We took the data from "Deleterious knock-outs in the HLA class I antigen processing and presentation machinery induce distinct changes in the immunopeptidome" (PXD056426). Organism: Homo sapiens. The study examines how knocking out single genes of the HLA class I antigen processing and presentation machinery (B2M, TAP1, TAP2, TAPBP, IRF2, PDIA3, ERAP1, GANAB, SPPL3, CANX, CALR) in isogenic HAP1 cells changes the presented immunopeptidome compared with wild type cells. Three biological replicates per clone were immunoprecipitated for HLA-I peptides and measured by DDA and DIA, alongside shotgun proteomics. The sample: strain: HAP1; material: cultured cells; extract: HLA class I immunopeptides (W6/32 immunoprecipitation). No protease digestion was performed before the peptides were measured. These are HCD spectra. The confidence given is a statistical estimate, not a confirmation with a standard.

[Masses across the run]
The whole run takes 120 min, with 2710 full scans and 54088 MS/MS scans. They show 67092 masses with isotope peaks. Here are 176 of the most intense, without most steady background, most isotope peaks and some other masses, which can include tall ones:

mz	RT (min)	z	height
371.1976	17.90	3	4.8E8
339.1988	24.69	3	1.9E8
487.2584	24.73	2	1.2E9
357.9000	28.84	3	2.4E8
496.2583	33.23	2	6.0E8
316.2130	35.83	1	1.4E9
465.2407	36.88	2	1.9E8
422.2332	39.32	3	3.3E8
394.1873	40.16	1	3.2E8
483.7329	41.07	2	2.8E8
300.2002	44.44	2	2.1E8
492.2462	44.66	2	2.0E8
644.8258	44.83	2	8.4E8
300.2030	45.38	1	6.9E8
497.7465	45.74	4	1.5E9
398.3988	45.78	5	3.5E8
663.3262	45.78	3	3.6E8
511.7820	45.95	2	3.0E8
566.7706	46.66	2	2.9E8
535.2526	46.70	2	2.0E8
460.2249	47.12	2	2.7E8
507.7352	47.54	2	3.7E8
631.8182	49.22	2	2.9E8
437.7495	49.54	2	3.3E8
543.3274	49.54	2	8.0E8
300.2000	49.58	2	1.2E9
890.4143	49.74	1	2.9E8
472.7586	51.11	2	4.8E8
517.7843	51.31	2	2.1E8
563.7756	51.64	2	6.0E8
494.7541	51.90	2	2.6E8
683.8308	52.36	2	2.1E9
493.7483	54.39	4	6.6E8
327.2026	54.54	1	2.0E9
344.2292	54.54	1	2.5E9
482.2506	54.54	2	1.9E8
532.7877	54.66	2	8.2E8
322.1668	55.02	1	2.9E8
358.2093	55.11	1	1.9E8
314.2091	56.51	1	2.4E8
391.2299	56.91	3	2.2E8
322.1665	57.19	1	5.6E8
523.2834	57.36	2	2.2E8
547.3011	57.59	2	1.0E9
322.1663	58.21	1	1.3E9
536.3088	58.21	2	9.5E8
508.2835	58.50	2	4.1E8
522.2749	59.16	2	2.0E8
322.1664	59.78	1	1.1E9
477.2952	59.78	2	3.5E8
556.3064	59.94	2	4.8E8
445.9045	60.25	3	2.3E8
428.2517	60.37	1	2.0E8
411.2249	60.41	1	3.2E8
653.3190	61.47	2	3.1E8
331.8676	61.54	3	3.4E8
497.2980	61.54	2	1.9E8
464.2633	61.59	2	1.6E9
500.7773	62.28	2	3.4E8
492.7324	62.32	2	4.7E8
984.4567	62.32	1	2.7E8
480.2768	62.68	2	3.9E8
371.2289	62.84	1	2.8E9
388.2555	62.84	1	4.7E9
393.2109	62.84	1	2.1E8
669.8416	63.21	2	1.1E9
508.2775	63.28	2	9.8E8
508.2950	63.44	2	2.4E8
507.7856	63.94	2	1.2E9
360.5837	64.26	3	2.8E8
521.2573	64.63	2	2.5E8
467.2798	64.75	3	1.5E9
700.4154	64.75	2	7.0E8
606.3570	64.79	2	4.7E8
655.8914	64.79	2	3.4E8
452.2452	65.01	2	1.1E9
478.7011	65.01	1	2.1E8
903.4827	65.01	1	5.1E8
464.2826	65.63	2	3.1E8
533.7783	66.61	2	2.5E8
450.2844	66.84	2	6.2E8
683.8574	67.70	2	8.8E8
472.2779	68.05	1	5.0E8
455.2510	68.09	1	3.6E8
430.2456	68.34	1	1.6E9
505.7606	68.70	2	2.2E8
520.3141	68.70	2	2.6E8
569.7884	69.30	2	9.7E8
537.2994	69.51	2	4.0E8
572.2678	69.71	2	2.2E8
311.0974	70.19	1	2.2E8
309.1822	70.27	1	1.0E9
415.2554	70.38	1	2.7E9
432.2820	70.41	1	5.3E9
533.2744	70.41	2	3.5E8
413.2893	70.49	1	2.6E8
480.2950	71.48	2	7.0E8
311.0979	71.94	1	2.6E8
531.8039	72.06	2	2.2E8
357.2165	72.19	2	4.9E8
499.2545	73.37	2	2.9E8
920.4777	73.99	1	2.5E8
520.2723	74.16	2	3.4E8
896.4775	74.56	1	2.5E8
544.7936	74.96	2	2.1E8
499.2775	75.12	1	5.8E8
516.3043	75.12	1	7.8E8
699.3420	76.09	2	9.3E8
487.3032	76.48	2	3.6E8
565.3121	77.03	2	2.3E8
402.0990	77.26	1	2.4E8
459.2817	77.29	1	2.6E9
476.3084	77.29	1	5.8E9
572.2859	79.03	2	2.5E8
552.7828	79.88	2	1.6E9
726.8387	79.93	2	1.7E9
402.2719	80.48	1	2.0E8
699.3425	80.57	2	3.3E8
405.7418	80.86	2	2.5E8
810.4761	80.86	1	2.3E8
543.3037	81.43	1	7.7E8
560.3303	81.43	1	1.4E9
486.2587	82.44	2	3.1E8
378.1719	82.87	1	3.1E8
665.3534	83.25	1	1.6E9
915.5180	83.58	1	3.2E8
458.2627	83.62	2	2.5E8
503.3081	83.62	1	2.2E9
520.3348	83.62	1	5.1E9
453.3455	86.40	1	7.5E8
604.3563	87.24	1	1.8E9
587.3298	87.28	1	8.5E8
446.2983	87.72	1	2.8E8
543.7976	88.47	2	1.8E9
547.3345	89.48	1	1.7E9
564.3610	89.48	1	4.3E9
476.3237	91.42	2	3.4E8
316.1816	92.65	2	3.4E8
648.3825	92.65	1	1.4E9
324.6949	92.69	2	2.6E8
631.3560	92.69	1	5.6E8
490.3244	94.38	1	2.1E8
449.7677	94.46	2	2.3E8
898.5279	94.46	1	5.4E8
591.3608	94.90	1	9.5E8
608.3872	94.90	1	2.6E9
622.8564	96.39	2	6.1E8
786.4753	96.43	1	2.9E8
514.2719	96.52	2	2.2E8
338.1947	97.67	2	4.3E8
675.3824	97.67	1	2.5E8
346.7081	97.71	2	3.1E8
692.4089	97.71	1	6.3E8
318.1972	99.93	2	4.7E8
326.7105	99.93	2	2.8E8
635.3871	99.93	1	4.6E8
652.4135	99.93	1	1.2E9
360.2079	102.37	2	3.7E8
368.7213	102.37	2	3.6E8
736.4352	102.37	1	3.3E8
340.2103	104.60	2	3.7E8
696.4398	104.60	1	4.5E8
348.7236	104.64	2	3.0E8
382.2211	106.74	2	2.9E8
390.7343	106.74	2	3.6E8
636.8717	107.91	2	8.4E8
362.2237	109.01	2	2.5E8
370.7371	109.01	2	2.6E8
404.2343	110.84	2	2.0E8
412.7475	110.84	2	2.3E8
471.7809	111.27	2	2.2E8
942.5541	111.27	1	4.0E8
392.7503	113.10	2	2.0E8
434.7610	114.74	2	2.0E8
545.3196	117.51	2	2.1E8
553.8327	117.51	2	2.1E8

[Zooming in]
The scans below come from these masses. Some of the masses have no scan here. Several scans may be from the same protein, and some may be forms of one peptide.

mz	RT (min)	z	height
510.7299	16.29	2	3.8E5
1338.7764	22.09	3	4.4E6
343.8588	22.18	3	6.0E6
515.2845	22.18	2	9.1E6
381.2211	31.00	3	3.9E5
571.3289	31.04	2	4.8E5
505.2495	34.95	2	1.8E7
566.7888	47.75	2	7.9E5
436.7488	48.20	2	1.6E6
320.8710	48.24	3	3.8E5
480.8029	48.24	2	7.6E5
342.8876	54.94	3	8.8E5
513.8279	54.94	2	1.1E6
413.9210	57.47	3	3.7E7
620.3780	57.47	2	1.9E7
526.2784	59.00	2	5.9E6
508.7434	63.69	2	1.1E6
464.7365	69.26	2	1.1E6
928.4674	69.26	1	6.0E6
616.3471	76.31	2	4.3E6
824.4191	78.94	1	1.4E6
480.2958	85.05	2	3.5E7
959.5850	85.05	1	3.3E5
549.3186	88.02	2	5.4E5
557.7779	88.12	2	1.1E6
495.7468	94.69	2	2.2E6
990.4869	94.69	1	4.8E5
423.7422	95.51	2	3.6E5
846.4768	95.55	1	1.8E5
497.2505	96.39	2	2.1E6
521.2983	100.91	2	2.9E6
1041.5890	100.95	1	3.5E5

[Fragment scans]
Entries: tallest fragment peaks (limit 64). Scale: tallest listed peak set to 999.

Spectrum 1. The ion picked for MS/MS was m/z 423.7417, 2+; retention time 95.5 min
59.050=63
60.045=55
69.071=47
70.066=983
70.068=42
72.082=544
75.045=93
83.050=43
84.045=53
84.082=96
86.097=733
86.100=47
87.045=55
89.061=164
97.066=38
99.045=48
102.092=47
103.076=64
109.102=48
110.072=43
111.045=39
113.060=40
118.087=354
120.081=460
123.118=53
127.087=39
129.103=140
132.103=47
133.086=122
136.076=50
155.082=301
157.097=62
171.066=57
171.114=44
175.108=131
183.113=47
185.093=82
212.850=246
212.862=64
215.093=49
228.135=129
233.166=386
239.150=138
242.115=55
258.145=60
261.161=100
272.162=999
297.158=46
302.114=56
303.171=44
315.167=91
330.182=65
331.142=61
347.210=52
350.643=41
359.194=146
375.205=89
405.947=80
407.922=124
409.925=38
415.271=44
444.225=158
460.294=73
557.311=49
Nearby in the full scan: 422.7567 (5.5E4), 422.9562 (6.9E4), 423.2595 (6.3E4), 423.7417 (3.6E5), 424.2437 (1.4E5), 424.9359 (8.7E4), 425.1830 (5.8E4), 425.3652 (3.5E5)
Rank 1: FLGGLSPGV (prob. 99%)
Protein: General transcription factor IIH subunit 4 (GTF2H4, Q92759)
Fragment annotation:
  272.162 y3+
  70.066 immonium P
  86.097 immonium L/I
  72.082 immonium V
  120.081 immonium F
  233.166 a2+
  118.087 y1+
  155.082 internal-PG
  359.194 y4+
  175.108 y2+
  228.135 internal-LGG
  261.161 b2+
  315.167 internal-GGLS
  375.205 b4+
  185.093 internal-SP
  157.097 y2-H2O+
  258.145 internal-GLS
  242.115 internal-SPG
  60.045 immonium S
  347.210 a4+
  557.311 b6-H2O+
  171.114 internal-LG
  127.087 internal-PG-CO

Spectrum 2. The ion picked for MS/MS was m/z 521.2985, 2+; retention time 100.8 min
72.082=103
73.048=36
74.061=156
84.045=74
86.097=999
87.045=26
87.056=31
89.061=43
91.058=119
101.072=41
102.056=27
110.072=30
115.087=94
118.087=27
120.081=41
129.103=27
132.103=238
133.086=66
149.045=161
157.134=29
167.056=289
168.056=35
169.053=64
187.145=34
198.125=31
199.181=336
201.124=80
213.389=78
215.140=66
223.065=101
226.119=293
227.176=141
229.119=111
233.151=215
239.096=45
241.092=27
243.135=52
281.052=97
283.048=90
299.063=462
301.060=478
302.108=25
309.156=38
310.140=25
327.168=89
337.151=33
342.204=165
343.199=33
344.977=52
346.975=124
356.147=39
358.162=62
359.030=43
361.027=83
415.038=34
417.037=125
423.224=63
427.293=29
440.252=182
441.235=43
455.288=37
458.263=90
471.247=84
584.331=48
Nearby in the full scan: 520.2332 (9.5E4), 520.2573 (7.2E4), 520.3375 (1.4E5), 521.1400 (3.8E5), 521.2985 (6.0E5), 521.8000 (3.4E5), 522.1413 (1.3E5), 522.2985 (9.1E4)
Rank 1: ILDIEPQTL (prob. 99%)
Protein: 55 kDa erythrocyte membrane protein (MPP1, Q00013)
Fragment annotation:
  86.097 immonium L/I
  199.181 a2+
  132.103 y1+
  233.151 y2+
  440.252 y4-H2O+
  342.204 b3+
  74.061 immonium T
  227.176 b2+
  458.263 y4+
  327.168 internal-PQT
  471.247 internal-LDIE
  84.045 immonium E-H2O
  215.140 y2-H2O+
  358.162 internal-DIE
  584.331 b5+
  441.235 y4-NH3+
  101.072 immonium Q
  309.156 internal-PQT-H2O
  455.288 b4+
  343.199 y3-H2O+
  427.293 a4+
  102.056 immonium E

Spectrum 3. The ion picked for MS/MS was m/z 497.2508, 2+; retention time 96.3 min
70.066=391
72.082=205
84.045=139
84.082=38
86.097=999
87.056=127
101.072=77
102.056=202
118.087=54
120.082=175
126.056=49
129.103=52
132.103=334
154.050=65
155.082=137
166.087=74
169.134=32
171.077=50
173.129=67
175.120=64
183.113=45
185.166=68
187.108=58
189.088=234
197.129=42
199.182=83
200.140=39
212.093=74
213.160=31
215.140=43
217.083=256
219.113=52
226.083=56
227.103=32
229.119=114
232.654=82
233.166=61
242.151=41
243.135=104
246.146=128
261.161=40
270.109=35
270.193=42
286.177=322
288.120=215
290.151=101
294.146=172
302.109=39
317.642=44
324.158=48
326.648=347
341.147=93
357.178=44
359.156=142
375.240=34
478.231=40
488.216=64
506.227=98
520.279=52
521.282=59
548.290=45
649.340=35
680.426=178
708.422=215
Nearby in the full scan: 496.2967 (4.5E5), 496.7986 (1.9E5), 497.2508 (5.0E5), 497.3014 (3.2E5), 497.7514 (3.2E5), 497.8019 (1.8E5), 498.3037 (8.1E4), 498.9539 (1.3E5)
Rank 1: SEAAFIENL (prob. 99%)
Protein: Unconventional myosin-Ic (MYO1C, O00159)
Fragment annotation:
  86.097 immonium L/I
  132.103 y1+
  217.083 b2+
  189.088 a2+
  288.120 b3+
  102.056 immonium E
  120.082 immonium F
  359.156 b4+
  84.045 immonium E-H2O
  246.146 y2+
  87.056 immonium N
  229.119 y2-NH3+
  290.151 internal-AAF
  506.227 b5+
  341.147 b4-H2O+
  488.216 b5-H2O+
  357.178 y3-H2O+
  478.231 a5+
  270.109 b3-H2O+

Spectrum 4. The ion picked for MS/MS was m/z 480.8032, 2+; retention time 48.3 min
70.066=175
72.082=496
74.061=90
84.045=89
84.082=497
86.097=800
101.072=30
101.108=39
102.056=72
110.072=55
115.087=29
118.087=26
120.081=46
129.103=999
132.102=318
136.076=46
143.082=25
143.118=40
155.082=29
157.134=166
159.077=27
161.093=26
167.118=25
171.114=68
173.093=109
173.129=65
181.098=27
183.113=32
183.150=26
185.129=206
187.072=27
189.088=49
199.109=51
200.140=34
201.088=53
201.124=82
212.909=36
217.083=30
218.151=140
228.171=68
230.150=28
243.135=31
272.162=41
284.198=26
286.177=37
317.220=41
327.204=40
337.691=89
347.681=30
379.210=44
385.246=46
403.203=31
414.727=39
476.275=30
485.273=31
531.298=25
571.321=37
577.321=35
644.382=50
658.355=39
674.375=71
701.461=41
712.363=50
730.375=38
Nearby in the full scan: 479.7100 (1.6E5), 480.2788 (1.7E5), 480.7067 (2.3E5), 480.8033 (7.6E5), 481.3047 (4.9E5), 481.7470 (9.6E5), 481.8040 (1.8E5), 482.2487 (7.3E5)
Rank 1: KMTVAIVKA (prob. 98%)
Protein: Dual specificity mitogen-activated protein kinase kinase 7 (MAP2K7, O14733)
Fragment annotation:
  86.097 immonium L/I
  84.082 immonium K-NH3
  72.082 immonium V
  218.151 y2+
  74.061 immonium T
  201.124 y2-NH3+
  644.382 b6+
  385.246 internal-TVAI
  317.220 y3+
  272.162 internal-TVA
  701.461 y7+
  101.108 a1+
  200.140 y2-H2O+
  403.203 internal-MTVA
  284.198 internal-VAI
  531.298 b5+

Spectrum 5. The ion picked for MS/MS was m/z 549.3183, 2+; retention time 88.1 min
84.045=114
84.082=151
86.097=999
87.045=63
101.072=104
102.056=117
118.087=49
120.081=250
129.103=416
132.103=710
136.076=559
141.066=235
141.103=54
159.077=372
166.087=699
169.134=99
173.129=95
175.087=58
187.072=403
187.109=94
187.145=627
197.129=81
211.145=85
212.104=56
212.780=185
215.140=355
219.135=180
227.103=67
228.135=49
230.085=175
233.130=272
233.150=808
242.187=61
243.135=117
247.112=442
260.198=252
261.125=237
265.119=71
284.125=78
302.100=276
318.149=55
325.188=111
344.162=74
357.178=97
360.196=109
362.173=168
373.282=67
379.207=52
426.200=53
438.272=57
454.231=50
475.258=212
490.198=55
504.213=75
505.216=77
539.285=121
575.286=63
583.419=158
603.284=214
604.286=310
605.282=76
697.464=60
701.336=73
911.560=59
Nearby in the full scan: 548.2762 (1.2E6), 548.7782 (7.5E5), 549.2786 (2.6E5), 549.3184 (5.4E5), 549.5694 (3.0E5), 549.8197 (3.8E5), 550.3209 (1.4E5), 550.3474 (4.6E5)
Rank 1: GEDVNPLIKL (prob. 99%)
Protein: DNA mismatch repair protein Msh3 (MSH3, P20585)
Fragment annotation:
  86.097 immonium L/I
  132.103 y1+
  187.072 b2+
  159.077 a2+
  302.100 b3+
  260.198 y2+
  475.258 b9-NH3++
  583.419 y5+
  84.082 immonium K-NH3
  102.056 immonium E
  84.045 immonium E-H2O
  325.188 internal-NPL
  373.282 y3+
  242.187 y2-H2O+
  697.464 y6+
  911.560 y8+
  438.272 internal-NPLI
  426.200 internal-DVNP

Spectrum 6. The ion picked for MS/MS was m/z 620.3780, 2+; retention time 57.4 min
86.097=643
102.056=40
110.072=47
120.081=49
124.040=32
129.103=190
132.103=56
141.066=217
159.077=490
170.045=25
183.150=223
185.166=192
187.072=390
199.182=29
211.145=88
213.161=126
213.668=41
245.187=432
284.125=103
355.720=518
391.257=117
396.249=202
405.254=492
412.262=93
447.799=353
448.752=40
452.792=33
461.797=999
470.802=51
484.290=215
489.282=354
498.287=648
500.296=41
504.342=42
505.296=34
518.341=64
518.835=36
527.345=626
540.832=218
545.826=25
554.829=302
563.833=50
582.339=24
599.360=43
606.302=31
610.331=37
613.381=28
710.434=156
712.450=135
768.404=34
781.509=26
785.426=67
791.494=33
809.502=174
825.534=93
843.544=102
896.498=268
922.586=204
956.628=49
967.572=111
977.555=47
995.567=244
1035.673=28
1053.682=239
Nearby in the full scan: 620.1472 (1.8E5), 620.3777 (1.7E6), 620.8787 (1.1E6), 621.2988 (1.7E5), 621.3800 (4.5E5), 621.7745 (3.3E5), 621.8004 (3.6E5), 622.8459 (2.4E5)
Rank 1: GEPIGRGTKVIL (prob. 99%)
Protein: Heat shock protein HSP 90-beta (HSP90AB1, P08238) (or a close relative)
Fragment annotation:
  498.287 b10++
  86.097 immonium L/I
  527.345 y10++
  159.077 a2+
  245.187 y2+
  187.072 b2+
  489.282 b10-H2O++
  554.829 b11++
  896.498 b9+
  995.567 b10+
  1053.682 y10+
  183.150 internal-PI-CO
  185.166 internal-VI-CO
  213.161 internal-VI
  967.572 a10+
  284.125 b3+
  843.544 y8+
  825.534 y8-H2O+
  211.145 internal-PI
  518.341 y10-H2O++
  132.103 y1+
  956.628 y9+
  977.555 b10-H2O+
  102.056 immonium E
  448.752 b9++
  610.331 b6+
  518.835 y10-NH3++
  768.404 b8+
  1035.673 y10-H2O+
  545.826 b11-H2O++
  582.339 a6+

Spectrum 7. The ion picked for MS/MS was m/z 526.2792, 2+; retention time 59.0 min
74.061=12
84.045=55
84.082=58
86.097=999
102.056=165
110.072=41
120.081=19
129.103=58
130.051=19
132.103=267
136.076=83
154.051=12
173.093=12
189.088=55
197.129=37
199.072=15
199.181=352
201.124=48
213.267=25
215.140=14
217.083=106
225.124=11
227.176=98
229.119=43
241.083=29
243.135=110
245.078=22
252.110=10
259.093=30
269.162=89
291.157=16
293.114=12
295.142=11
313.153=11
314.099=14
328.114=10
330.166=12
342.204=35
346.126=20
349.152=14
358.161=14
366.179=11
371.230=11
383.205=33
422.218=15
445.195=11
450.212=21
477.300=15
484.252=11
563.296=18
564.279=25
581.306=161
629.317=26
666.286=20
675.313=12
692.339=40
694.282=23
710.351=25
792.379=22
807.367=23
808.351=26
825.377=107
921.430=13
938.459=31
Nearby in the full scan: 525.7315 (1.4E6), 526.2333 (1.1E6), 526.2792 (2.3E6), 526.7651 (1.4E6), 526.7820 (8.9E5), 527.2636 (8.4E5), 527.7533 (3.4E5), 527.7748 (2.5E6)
Rank 1: LLDEPTNHL (prob. 60%); alternatively ILDEPTNHL (prob. 40%)
I/L variants: identical fragment masses.
Protein: ATP-binding cassette sub-family F member 2 (ABCF2, Q9UG63) (or a close relative)
Fragment annotation, taking the likeliest candidate:
  86.097 immonium L/I
  199.181 a2+
  132.103 y1+
  102.056 immonium E
  581.306 y5+
  825.377 y7+
  217.083 internal-DE-CO
  227.176 b2+
  269.162 y2+
  84.045 immonium E-H2O
  201.124 internal-LD-CO
  229.119 internal-LD
  110.072 immonium H
  692.339 y6-H2O+
  342.204 b3+
  383.205 y3+
  938.459 y8+
  808.351 y7-NH3+
  564.279 y5-NH3+
  710.351 y6+
  807.367 y7-H2O+
  245.078 internal-DE
  450.212 internal-PTNH
  563.296 y5-H2O+
  291.157 y5++
  358.161 internal-LDE
  921.430 y8-NH3+
  74.061 immonium T
  366.179 y3-NH3+
  295.142 internal-PTN-H2O
  313.153 internal-PTN
  484.252 y4+
  252.110 internal-NH

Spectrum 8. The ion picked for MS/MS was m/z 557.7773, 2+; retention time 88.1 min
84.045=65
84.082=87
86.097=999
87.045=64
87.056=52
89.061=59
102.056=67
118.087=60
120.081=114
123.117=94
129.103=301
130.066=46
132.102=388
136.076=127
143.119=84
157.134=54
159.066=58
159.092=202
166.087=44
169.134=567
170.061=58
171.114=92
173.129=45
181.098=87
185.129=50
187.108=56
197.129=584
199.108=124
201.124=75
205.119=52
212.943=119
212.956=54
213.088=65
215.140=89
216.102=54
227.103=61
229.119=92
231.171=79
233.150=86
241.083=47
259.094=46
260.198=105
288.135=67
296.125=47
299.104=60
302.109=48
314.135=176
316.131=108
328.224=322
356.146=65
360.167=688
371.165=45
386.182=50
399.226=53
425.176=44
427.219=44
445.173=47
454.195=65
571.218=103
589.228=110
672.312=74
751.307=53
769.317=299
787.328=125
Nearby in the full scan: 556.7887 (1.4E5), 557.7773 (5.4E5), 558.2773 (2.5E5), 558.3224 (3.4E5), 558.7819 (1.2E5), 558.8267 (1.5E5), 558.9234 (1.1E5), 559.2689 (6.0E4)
Rank 1: WEEGSPTPVL (prob. 99%)
Protein: Menin (MEN1, O00255)
Fragment annotation:
  86.097 immonium L/I
  132.102 y1+
  328.224 y3+
  769.317 b7-H2O+
  159.092 immonium W
  787.328 b7+
  589.228 b5+
  316.131 b2+
  571.218 b5-H2O+
  231.171 y2+
  102.056 immonium E
  288.135 a2+
  84.045 immonium E-H2O
  445.173 b3+

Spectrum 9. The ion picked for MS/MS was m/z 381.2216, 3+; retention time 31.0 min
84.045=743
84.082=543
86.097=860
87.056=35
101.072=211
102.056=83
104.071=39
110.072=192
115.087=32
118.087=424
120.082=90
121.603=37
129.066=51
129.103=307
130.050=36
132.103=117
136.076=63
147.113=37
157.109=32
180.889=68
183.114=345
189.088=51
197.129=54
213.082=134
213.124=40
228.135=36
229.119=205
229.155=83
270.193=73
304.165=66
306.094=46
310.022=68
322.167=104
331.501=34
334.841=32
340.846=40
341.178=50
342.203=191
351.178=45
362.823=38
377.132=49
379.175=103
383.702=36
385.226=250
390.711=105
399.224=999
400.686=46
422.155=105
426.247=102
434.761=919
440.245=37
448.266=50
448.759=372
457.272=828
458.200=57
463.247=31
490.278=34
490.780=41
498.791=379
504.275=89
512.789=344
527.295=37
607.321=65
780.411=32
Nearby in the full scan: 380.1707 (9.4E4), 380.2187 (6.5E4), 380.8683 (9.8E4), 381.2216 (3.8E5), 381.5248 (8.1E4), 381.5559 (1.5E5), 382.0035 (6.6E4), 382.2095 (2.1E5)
Rank 1: RLQERNVQV (prob. 99%)
Protein: Phosphoserine phosphatase (PSPH, P78330)
Fragment annotation:
  399.224 b6++
  86.097 immonium L/I
  84.045 immonium E-H2O
  118.087 y1+
  448.759 b7++
  512.789 b8++
  101.072 immonium Q
  229.119 y2-NH3+
  342.203 b5++
  390.711 b6-NH3++
  504.275 b8-NH3++
  102.056 immonium E
  270.193 b2+
  527.295 b4+
  440.245 b7-NH3++
  228.135 y2-H2O+
  87.056 immonium N
  780.411 b6-NH3+

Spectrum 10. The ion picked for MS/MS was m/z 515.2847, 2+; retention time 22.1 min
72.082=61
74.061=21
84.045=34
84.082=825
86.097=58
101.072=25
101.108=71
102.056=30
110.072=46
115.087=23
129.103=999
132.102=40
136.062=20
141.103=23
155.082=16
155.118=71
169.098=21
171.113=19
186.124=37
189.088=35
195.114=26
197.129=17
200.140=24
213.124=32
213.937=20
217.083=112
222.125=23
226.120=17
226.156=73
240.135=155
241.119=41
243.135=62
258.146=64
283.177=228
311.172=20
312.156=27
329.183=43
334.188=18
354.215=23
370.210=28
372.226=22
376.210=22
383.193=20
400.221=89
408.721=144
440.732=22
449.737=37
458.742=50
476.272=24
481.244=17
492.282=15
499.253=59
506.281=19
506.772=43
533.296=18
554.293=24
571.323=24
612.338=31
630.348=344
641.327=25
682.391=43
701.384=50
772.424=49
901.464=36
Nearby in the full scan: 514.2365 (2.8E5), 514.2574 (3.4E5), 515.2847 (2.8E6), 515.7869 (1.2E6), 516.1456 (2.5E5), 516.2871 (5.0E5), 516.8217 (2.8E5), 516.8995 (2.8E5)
Rank 1: KEAAPGKSEL (prob. 99%)
Protein: Little elongation complex subunit 1 (ICE1, Q9Y2F5)
Fragment annotation:
  84.082 immonium K-NH3
  630.348 y6+
  283.177 internal-PGK
  240.135 b2-H2O+
  400.221 b4+
  101.108 a1+
  258.146 b2+
  243.135 y2-H2O+
  499.253 internal-PGKSE
  86.097 immonium L/I
  701.384 y7+
  772.424 y8+
  682.391 b7+
  506.772 precursor-NH3++
  329.183 b3+
  241.119 b2-NH3+
  132.102 y1+
  449.737 b9++
  901.464 y9+
  84.045 immonium E-H2O
  612.338 y6-H2O+
  102.056 immonium E
  370.210 internal-PGKS
  312.156 b3-NH3+
  554.293 b6+
  476.272 y4+
  354.215 internal-APGK
  440.732 b9-H2O++
  372.226 a4+
  376.210 b8-H2O++
  311.172 b3-H2O+
  383.193 b4-NH3+
  506.281 precursor-H2O++
  533.296 y5+
  226.120 internal-APG

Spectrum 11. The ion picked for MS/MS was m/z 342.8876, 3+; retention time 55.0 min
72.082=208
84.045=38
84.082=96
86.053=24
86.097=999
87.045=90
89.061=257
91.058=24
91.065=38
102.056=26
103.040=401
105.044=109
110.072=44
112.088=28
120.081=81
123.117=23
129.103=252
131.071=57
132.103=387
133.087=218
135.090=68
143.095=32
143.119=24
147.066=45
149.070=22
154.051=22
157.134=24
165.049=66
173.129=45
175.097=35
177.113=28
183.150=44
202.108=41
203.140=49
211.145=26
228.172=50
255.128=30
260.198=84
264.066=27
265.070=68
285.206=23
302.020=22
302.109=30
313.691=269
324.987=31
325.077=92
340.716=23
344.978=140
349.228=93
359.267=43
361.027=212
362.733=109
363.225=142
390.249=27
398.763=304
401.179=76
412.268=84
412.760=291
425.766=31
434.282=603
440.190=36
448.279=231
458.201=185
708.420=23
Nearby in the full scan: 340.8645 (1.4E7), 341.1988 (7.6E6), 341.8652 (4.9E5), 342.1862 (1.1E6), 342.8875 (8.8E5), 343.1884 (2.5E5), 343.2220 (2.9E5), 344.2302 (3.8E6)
Rank 1: RLAERVVAL (prob. 99%)
Protein: Endoribonuclease Dicer (DICER1, Q9UPY3)
Fragment annotation:
  86.097 immonium L/I
  132.103 y1+
  412.760 b7++
  313.691 b5++
  448.279 b8++
  72.082 immonium V
  363.225 b6++
  203.140 y2+
  84.045 immonium E-H2O
  112.088 immonium R-NH3
  102.056 immonium E
  708.420 b6-NH3+

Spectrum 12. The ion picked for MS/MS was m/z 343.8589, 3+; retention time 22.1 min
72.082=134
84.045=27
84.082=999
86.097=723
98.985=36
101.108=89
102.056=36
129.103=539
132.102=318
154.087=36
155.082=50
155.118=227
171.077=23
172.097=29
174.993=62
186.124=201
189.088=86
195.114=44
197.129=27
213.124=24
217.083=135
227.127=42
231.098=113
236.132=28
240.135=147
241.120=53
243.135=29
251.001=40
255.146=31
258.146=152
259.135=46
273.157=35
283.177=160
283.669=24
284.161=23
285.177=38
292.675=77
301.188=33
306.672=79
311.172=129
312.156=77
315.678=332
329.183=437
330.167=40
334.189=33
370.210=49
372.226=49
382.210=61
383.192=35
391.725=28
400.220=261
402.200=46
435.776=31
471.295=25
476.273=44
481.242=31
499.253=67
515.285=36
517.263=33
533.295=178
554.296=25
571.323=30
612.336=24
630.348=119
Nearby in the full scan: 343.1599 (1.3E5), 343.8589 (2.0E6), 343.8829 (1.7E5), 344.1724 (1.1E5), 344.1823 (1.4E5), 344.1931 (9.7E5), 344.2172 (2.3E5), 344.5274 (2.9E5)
Same neutral mass as scan 10, in a different charge state and at about the same time. Shared peaks include that scan's b2+, b3+, b4+, b6+, y1+, y4+, y5+ and y6+.
Rank 1: KEAAPGKSEL (prob. 99%)
Protein: Little elongation complex subunit 1 (ICE1, Q9Y2F5)
Fragment annotation:
  84.082 immonium K-NH3
  86.097 immonium L/I
  329.183 b3+
  315.678 y6++
  132.102 y1+
  400.220 b4+
  186.124 internal-GK
  533.295 y5+
  283.177 internal-PGK
  258.146 b2+
  240.135 b2-H2O+
  217.083 internal-SE
  311.172 b3-H2O+
  630.348 y6+
  101.108 a1+
  189.088 internal-SE-CO
  306.672 y6-H2O++
  312.156 b3-NH3+
  499.253 internal-PGKSE
  382.210 b4-H2O+
  241.120 b2-NH3+
  155.082 internal-PG
  370.210 internal-PGKS
  372.226 a4+
  402.200 internal-GKSE
  476.273 y4+
  330.167 y3-H2O+
  515.285 y5-H2O+
  102.056 immonium E
  273.157 internal-GKS
  383.192 b4-NH3+
  301.188 a3+
  255.146 internal-GKS-H2O
  243.135 y2-H2O+
  84.045 immonium E-H2O
  554.296 b6+
  612.336 y6-H2O+

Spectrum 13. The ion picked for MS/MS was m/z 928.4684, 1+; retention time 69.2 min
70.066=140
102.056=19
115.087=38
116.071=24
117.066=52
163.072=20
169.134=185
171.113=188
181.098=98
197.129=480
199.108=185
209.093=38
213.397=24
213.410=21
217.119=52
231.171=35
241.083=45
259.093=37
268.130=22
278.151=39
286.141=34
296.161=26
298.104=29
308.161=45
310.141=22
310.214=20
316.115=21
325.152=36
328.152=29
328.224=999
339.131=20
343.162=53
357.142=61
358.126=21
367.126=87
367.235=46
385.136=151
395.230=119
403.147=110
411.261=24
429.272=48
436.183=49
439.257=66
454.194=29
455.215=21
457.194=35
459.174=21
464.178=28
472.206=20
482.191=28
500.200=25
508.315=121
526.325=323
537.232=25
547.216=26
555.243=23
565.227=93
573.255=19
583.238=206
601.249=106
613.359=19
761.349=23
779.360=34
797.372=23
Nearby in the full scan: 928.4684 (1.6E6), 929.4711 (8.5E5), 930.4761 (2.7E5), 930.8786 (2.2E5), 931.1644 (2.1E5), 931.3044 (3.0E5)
Against scan 8, this peptide measures about 186.08 Da lighter. Recurring here: scan 8's y2+ and y3+. Moved by the same mass: that scan's b3+ to 259.093 (b2+ here), b5+ to 403.147 (b4+ here), b7+ to 601.249 (b6+ here).
Rank 1: EEGSPTPVL (prob. 99%)
Protein: Menin (MEN1, O00255)
Fragment annotation:
  328.224 y3+
  197.129 internal-PV
  526.325 y5+
  583.238 b6-H2O+
  171.113 internal-PT-CO
  169.134 internal-PV-CO
  199.108 internal-PT
  385.136 b4-H2O+
  70.066 immonium P
  508.315 y5-H2O+
  395.230 internal-PTPV
  403.147 b4+
  601.249 b6+
  181.098 internal-PT-H2O
  343.162 internal-GSPT
  429.272 y4+
  278.151 internal-PTP-H2O
  259.093 b2+
  231.171 y2+
  286.141 internal-SPT
  779.360 b8-H2O+
  482.191 b5-H2O+
  296.161 internal-PTP
  500.200 b5+
  411.261 y4-H2O+
  797.372 b8+
  268.130 internal-SPT-H2O
  316.115 b3+
  310.214 y3-H2O+
  472.206 a5+
  102.056 a1+
  573.255 a6+
  613.359 y6+

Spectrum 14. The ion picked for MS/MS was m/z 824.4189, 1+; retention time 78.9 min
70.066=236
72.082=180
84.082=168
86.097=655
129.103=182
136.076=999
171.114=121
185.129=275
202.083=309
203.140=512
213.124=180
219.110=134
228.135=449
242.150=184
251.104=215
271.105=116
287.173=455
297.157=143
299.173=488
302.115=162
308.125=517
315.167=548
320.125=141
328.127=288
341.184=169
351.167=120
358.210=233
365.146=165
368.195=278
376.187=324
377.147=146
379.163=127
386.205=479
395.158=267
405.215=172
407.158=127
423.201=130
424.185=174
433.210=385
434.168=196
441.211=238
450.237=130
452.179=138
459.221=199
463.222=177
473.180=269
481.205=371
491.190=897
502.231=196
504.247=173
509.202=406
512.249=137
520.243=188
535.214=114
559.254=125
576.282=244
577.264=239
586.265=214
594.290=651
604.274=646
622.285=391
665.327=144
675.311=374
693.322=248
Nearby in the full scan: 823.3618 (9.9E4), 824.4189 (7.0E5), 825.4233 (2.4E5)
Rank 1: SGYSGGLAL (prob. 99%)
Protein: Cyclin-G-associated kinase (GAK, O14976)
Fragment annotation:
  136.076 immonium Y
  491.190 b6-H2O+
  86.097 immonium L/I
  594.290 a7+
  604.274 b7-H2O+
  315.167 internal-SGGL
  308.125 b3+
  203.140 y2+
  299.173 internal-GGLA
  228.135 internal-GGL
  509.202 b6+
  622.285 b7+
  675.311 b8-H2O+
  481.205 a6+
  202.083 internal-SGG
  185.129 y2-H2O+
  395.158 b4+
  693.322 b8+
  434.168 b5-H2O+
  242.150 internal-GLA
  424.185 a5+
  365.146 internal-GYSG
  377.147 b4-H2O+
  665.327 a8+
  452.179 b5+

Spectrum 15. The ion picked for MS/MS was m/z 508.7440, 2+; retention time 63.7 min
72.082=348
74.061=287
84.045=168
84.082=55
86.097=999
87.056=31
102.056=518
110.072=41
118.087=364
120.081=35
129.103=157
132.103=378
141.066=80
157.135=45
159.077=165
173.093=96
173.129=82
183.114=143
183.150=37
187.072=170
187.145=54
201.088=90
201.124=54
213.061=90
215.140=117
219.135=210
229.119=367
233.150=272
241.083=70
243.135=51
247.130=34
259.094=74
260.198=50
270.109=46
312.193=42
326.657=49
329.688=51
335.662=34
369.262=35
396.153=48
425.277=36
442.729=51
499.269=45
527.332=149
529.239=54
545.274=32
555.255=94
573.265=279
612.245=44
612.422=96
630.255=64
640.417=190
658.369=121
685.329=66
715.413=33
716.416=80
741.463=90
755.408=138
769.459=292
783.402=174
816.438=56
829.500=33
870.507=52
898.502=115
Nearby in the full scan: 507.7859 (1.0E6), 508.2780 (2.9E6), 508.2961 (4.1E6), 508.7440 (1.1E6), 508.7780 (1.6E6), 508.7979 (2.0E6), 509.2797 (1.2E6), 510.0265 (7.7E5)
Rank 1: EEHFSPASL (prob. 90%)
Protein: Endoribonuclease Dicer (DICER1, Q9UPY3)
Fragment annotation:
  86.097 immonium L/I
  102.056 a1+
  132.103 y1+
  219.135 y2+
  84.045 immonium E-H2O
  259.094 b2+
  241.083 b2-H2O+
  630.255 b5+
  201.124 y2-H2O+
  396.153 b3+
  612.245 b5-H2O+
  110.072 immonium H
  120.081 immonium F
Another precursor seems to contribute: RVIGTLEEV/2 at m/z 508.29, with y1+ 118.087, y2+ 247.130, b3+ 369.262, b5+ 527.332, b6+ 640.417, b7+ 769.459, b8+ 898.502

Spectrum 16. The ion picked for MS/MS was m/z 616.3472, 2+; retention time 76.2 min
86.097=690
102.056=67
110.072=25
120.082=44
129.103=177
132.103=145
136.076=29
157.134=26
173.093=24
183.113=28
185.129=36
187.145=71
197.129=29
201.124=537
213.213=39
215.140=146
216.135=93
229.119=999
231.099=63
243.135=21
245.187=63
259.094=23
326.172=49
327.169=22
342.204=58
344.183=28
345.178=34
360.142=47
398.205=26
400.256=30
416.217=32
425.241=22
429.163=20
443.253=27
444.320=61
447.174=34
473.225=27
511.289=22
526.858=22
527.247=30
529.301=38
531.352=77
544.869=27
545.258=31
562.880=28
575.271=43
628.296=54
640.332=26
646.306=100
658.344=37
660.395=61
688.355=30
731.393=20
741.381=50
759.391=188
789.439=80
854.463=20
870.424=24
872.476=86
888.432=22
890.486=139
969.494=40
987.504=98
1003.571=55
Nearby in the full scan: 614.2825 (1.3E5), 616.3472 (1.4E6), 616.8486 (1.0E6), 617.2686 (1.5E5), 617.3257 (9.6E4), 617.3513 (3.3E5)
Rank 1: VEITEESKALL (prob. 99%)
Protein: Dynactin subunit 3 (DCTN3, O75935)
Fragment annotation:
  229.119 b2+
  86.097 immonium L/I
  201.124 a2+
  215.140 internal-IT
  132.103 y1+
  890.486 y8+
  987.504 b9+
  216.135 internal-SK
  872.476 y8-H2O+
  789.439 y7+
  531.352 y5+
  187.145 internal-IT-CO
  102.056 immonium E
  231.099 internal-TE
  245.187 y2+
  444.320 y4+
  660.395 y6+
  342.204 b3+
  1003.571 y9+
  326.172 internal-EIT-H2O
  360.142 internal-TEE
  969.494 b9-H2O+
  185.129 internal-AL
  345.178 internal-ESK
  447.174 internal-TEES
  416.217 internal-ESKA
  400.256 internal-SKAL
  197.129 internal-IT-H2O
  344.183 internal-EIT
  443.253 b4+
  473.225 internal-EITE
  157.134 internal-AL-CO
  259.094 internal-EE
  327.169 internal-ESK-H2O
  425.241 b4-H2O+
  243.135 internal-EI

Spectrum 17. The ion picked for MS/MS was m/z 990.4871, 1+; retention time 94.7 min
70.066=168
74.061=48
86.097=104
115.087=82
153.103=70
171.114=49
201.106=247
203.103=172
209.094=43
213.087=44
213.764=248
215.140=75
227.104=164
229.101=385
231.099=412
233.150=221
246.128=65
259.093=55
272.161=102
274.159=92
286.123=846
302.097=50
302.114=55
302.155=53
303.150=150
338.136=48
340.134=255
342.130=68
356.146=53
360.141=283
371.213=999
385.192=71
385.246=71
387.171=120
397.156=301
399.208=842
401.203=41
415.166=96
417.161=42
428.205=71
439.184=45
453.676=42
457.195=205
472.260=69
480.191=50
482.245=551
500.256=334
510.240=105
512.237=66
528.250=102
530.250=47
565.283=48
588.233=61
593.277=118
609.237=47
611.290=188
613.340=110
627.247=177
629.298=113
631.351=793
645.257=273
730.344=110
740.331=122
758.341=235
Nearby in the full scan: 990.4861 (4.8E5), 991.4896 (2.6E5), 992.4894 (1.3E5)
Rank 1: TEEPMGITL (prob. 99%)
Protein: 55 kDa erythrocyte membrane protein (MPP1, Q00013)
Fragment annotation:
  286.123 internal-PMG
  399.208 internal-PMGI
  631.351 y6+
  231.099 b2+
  500.256 internal-PMGIT
  360.141 b3+
  645.257 b6+
  758.341 b7+
  233.150 y2+
  457.195 b4+
  627.247 b6-H2O+
  203.103 a2+
  70.066 immonium P
  740.331 b7-H2O+
  613.340 y6-H2O+
  730.344 a7+
  86.097 immonium L/I
  272.161 internal-GIT
  415.166 internal-EPMG
  215.140 y2-H2O+
  385.246 y4-H2O+
  588.233 b5+
  302.155 internal-MGI
  356.146 internal-EEP
  74.061 a1+
  338.136 internal-EEP-H2O
  439.184 b4-H2O+

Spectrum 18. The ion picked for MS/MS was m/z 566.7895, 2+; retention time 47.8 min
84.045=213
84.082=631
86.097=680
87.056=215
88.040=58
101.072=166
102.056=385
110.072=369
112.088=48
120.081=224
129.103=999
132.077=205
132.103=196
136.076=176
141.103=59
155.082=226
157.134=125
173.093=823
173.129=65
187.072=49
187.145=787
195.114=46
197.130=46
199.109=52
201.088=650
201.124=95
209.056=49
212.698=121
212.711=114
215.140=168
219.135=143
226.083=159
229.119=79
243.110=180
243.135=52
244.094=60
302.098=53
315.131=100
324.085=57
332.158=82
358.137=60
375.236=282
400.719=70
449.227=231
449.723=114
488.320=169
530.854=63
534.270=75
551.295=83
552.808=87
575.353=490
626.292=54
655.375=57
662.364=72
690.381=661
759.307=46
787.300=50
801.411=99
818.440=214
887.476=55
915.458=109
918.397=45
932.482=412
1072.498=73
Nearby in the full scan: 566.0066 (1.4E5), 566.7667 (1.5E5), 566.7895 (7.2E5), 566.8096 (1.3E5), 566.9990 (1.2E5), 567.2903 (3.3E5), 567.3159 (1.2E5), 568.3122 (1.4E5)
Rank 1: AENQDSLRSL (prob. 99%)
Protein: Stonin-1 (STON1, Q9Y6Q2)
Fragment annotation:
  173.093 a2+
  86.097 immonium L/I
  690.381 y6+
  201.088 b2+
  575.353 y5+
  932.482 y8+
  102.056 immonium E
  375.236 y3+
  87.056 immonium N
  818.440 y7+
  84.045 immonium E-H2O
  132.103 y1+
  243.110 internal-NQ
  488.320 y4+
  101.072 immonium Q
  226.083 internal-EN-H2O
  219.135 y2+
  915.458 y8-NH3+
  315.131 b3+
  801.411 y7-NH3+
  201.124 y2-H2O+
  400.719 y7-H2O++
  244.094 internal-EN
  358.137 internal-NQD
  88.040 immonium D
  112.088 immonium R-NH3

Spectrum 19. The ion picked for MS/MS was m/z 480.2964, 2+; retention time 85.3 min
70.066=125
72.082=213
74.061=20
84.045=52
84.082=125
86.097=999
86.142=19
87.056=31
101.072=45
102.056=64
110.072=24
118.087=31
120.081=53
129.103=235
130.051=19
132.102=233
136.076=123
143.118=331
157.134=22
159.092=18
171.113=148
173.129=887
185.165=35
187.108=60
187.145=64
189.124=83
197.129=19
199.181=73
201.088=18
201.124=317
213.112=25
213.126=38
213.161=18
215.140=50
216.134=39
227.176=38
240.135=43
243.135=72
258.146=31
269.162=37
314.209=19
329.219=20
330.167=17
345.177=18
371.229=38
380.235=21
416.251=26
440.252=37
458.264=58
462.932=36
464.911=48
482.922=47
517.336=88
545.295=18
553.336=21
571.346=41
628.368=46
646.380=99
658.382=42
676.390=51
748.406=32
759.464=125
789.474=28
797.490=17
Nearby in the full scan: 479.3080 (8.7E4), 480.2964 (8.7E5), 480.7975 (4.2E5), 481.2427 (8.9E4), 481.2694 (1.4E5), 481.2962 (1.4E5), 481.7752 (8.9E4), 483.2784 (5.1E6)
Rank 1: SLLEKSLGL (prob. 90%)
Protein: Eukaryotic translation elongation factor 1 epsilon-1 (EEF1E1, O43324)
Fragment annotation:
  86.097 immonium L/I
  173.129 a2+
  201.124 b2+
  132.102 y1+
  171.113 y2-H2O+
  759.464 y7+
  84.082 immonium K-NH3
  646.380 y6+
  517.336 y5+
  189.124 y2+
  199.181 internal-LL-CO
  243.135 internal-LE
  102.056 immonium E
  458.264 internal-LEKS
  84.045 immonium E-H2O
  215.140 internal-LE-CO
  628.368 y6-H2O+
  240.135 internal-EK-H2O
  658.382 b6+
  571.346 b5+
  216.134 internal-KS
  371.229 y4-H2O+
  227.176 internal-LL
  258.146 internal-EK
  553.336 b5-H2O+
  380.235 y7++
  329.219 internal-KSL
  314.209 b3+
  345.177 internal-EKS

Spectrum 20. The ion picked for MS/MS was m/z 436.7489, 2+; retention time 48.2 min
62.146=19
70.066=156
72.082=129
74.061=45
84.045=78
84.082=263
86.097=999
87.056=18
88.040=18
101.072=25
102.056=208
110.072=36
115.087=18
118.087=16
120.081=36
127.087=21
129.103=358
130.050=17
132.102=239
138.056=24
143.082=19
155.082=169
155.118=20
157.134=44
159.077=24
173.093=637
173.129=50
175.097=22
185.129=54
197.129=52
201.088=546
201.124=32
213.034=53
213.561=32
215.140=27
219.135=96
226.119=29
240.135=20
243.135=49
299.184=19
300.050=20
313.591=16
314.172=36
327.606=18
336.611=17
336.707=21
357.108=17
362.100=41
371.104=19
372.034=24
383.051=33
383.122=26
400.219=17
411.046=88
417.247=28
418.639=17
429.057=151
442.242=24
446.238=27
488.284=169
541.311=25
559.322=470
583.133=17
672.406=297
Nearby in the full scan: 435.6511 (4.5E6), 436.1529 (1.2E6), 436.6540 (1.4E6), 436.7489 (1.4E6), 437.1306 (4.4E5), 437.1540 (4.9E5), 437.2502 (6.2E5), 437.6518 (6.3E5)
Rank 1: AEIAAREL (prob. 98%)
Protein: DNA mismatch repair protein Msh3 (MSH3, P20585)
Fragment annotation:
  86.097 immonium L/I
  173.093 a2+
  201.088 b2+
  559.322 y5+
  672.406 y6+
  132.102 y1+
  102.056 immonium E
  488.284 y4+
  84.045 immonium E-H2O
  185.129 internal-IA
  243.135 y2-H2O+
  157.134 internal-IA-CO
  314.172 b3+
  417.247 y3+
  541.311 y5-H2O+
  336.707 y6++
  143.082 internal-AA
  299.184 internal-AAR
  115.087 internal-AA-CO
  400.219 y3-NH3+

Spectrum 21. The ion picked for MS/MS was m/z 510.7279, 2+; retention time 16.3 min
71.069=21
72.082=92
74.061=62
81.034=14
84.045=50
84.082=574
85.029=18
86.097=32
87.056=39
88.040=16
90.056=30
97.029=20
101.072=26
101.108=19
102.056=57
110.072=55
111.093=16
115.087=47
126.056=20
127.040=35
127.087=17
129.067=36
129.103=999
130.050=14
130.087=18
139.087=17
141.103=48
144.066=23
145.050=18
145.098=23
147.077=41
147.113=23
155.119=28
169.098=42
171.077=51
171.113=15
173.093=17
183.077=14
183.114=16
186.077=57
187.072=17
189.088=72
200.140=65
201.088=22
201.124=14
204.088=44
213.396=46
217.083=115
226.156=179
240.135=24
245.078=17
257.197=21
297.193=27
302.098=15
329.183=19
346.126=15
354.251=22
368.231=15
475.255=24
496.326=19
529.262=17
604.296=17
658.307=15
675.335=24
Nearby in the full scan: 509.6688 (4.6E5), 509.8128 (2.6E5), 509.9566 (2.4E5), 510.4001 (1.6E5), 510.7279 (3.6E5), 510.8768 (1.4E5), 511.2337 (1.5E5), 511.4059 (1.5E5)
Rank 1: not identified

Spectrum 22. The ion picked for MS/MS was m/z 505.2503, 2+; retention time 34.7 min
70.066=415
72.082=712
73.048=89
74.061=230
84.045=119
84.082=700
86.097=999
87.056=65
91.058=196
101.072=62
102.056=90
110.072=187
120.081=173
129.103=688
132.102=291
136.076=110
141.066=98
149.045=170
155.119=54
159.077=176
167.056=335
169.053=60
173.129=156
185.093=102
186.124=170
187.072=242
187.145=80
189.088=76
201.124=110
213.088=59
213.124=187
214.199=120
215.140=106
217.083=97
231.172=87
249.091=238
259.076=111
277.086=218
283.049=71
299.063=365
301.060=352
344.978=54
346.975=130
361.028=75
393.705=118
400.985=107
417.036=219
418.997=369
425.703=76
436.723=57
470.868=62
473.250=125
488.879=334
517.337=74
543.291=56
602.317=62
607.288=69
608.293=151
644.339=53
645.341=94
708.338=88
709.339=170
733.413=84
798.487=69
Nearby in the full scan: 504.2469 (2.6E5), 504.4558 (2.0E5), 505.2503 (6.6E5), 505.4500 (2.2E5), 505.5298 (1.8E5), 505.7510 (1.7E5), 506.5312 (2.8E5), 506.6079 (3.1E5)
Rank 1: M[+15.9949]ESEGKTVL (prob. 98%)
Protein: Little elongation complex subunit 1 (ICE1, Q9Y2F5)
Fragment annotation:
  86.097 immonium L/I
  72.082 immonium V
  84.082 immonium K-NH3
  132.102 y1+
  249.091 a2+
  74.061 immonium T
  277.086 b2+
  473.250 precursor-CH4SO++
  84.045 immonium E-H2O
  259.076 b2-H2O+
  102.056 immonium E
  231.172 y2+
  733.413 y7+
  517.337 y5+
  213.088 b2-CH4SO+

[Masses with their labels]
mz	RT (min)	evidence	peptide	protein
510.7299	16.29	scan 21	not assigned	-
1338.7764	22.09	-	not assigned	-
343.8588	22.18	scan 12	KEAAPGKSEL	ICE1
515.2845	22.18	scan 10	KEAAPGKSEL	ICE1
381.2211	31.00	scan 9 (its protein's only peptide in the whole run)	RLQERNVQV	PSPH (rests on one peptide)
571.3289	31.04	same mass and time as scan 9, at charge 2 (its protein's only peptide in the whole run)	RLQERNVQV	PSPH (rests on one peptide)
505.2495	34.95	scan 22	M[+15.9949]ESEGKTVL	ICE1
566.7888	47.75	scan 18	AENQDSLRSL	STON1
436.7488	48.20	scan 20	AEIAAREL	MSH3
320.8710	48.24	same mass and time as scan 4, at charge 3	KMTVAIVKA	MAP2K7
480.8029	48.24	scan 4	KMTVAIVKA	MAP2K7
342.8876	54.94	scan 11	RLAERVVAL	DICER1
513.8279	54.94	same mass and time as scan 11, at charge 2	RLAERVVAL	DICER1
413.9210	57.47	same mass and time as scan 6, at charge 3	GEPIGRGTKVIL	HSP90AB1 (or a close relative)
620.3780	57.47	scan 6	GEPIGRGTKVIL	HSP90AB1 (or a close relative)
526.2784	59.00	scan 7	LLDEPTNHL (I or L uncertain)	ABCF2 (or a close relative)
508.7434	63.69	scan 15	EEHFSPASL	DICER1
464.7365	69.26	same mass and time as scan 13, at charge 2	EEGSPTPVL	MEN1
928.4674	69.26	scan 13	EEGSPTPVL	MEN1
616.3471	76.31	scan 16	VEITEESKALL	DCTN3
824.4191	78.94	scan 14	SGYSGGLAL	GAK
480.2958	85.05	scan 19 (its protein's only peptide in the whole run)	SLLEKSLGL	EEF1E1 (rests on one peptide)
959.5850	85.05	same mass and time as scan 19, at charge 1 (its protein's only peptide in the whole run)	SLLEKSLGL	EEF1E1 (rests on one peptide)
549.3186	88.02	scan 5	GEDVNPLIKL	MSH3
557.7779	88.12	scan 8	WEEGSPTPVL	MEN1
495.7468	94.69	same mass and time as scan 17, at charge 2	TEEPMGITL	MPP1
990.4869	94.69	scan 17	TEEPMGITL	MPP1
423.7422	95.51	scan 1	FLGGLSPGV	GTF2H4
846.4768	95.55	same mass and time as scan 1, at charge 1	FLGGLSPGV	GTF2H4
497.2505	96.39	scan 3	SEAAFIENL	MYO1C
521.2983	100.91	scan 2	ILDIEPQTL	MPP1
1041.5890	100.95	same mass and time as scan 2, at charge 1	ILDIEPQTL	MPP1

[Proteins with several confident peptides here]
- Scans 2 and 17: 2 peptides of 55 kDa erythrocyte membrane protein (MPP1, Q00013). These scans cover residues 78-86 and 377-385 of its 466 residues.
- Scans 5 and 20: 2 peptides of DNA mismatch repair protein Msh3 (MSH3, P20585). These scans cover residues 263-270 and 341-350 of its 1137 residues.
- Scans 8 and 13: 2 peptides of Menin (MEN1, O00255). These scans cover residues 423-432 of its 610 residues.
- Scans 10, 12 and 22: 2 peptides of Little elongation complex subunit 1 (ICE1, Q9Y2F5). These scans cover residues 521-530 and 544-552 of its 2266 residues.
- Scans 11 and 15: 2 peptides of Endoribonuclease Dicer (DICER1, Q9UPY3). These scans cover residues 360-368 and 688-696 of its 1922 residues.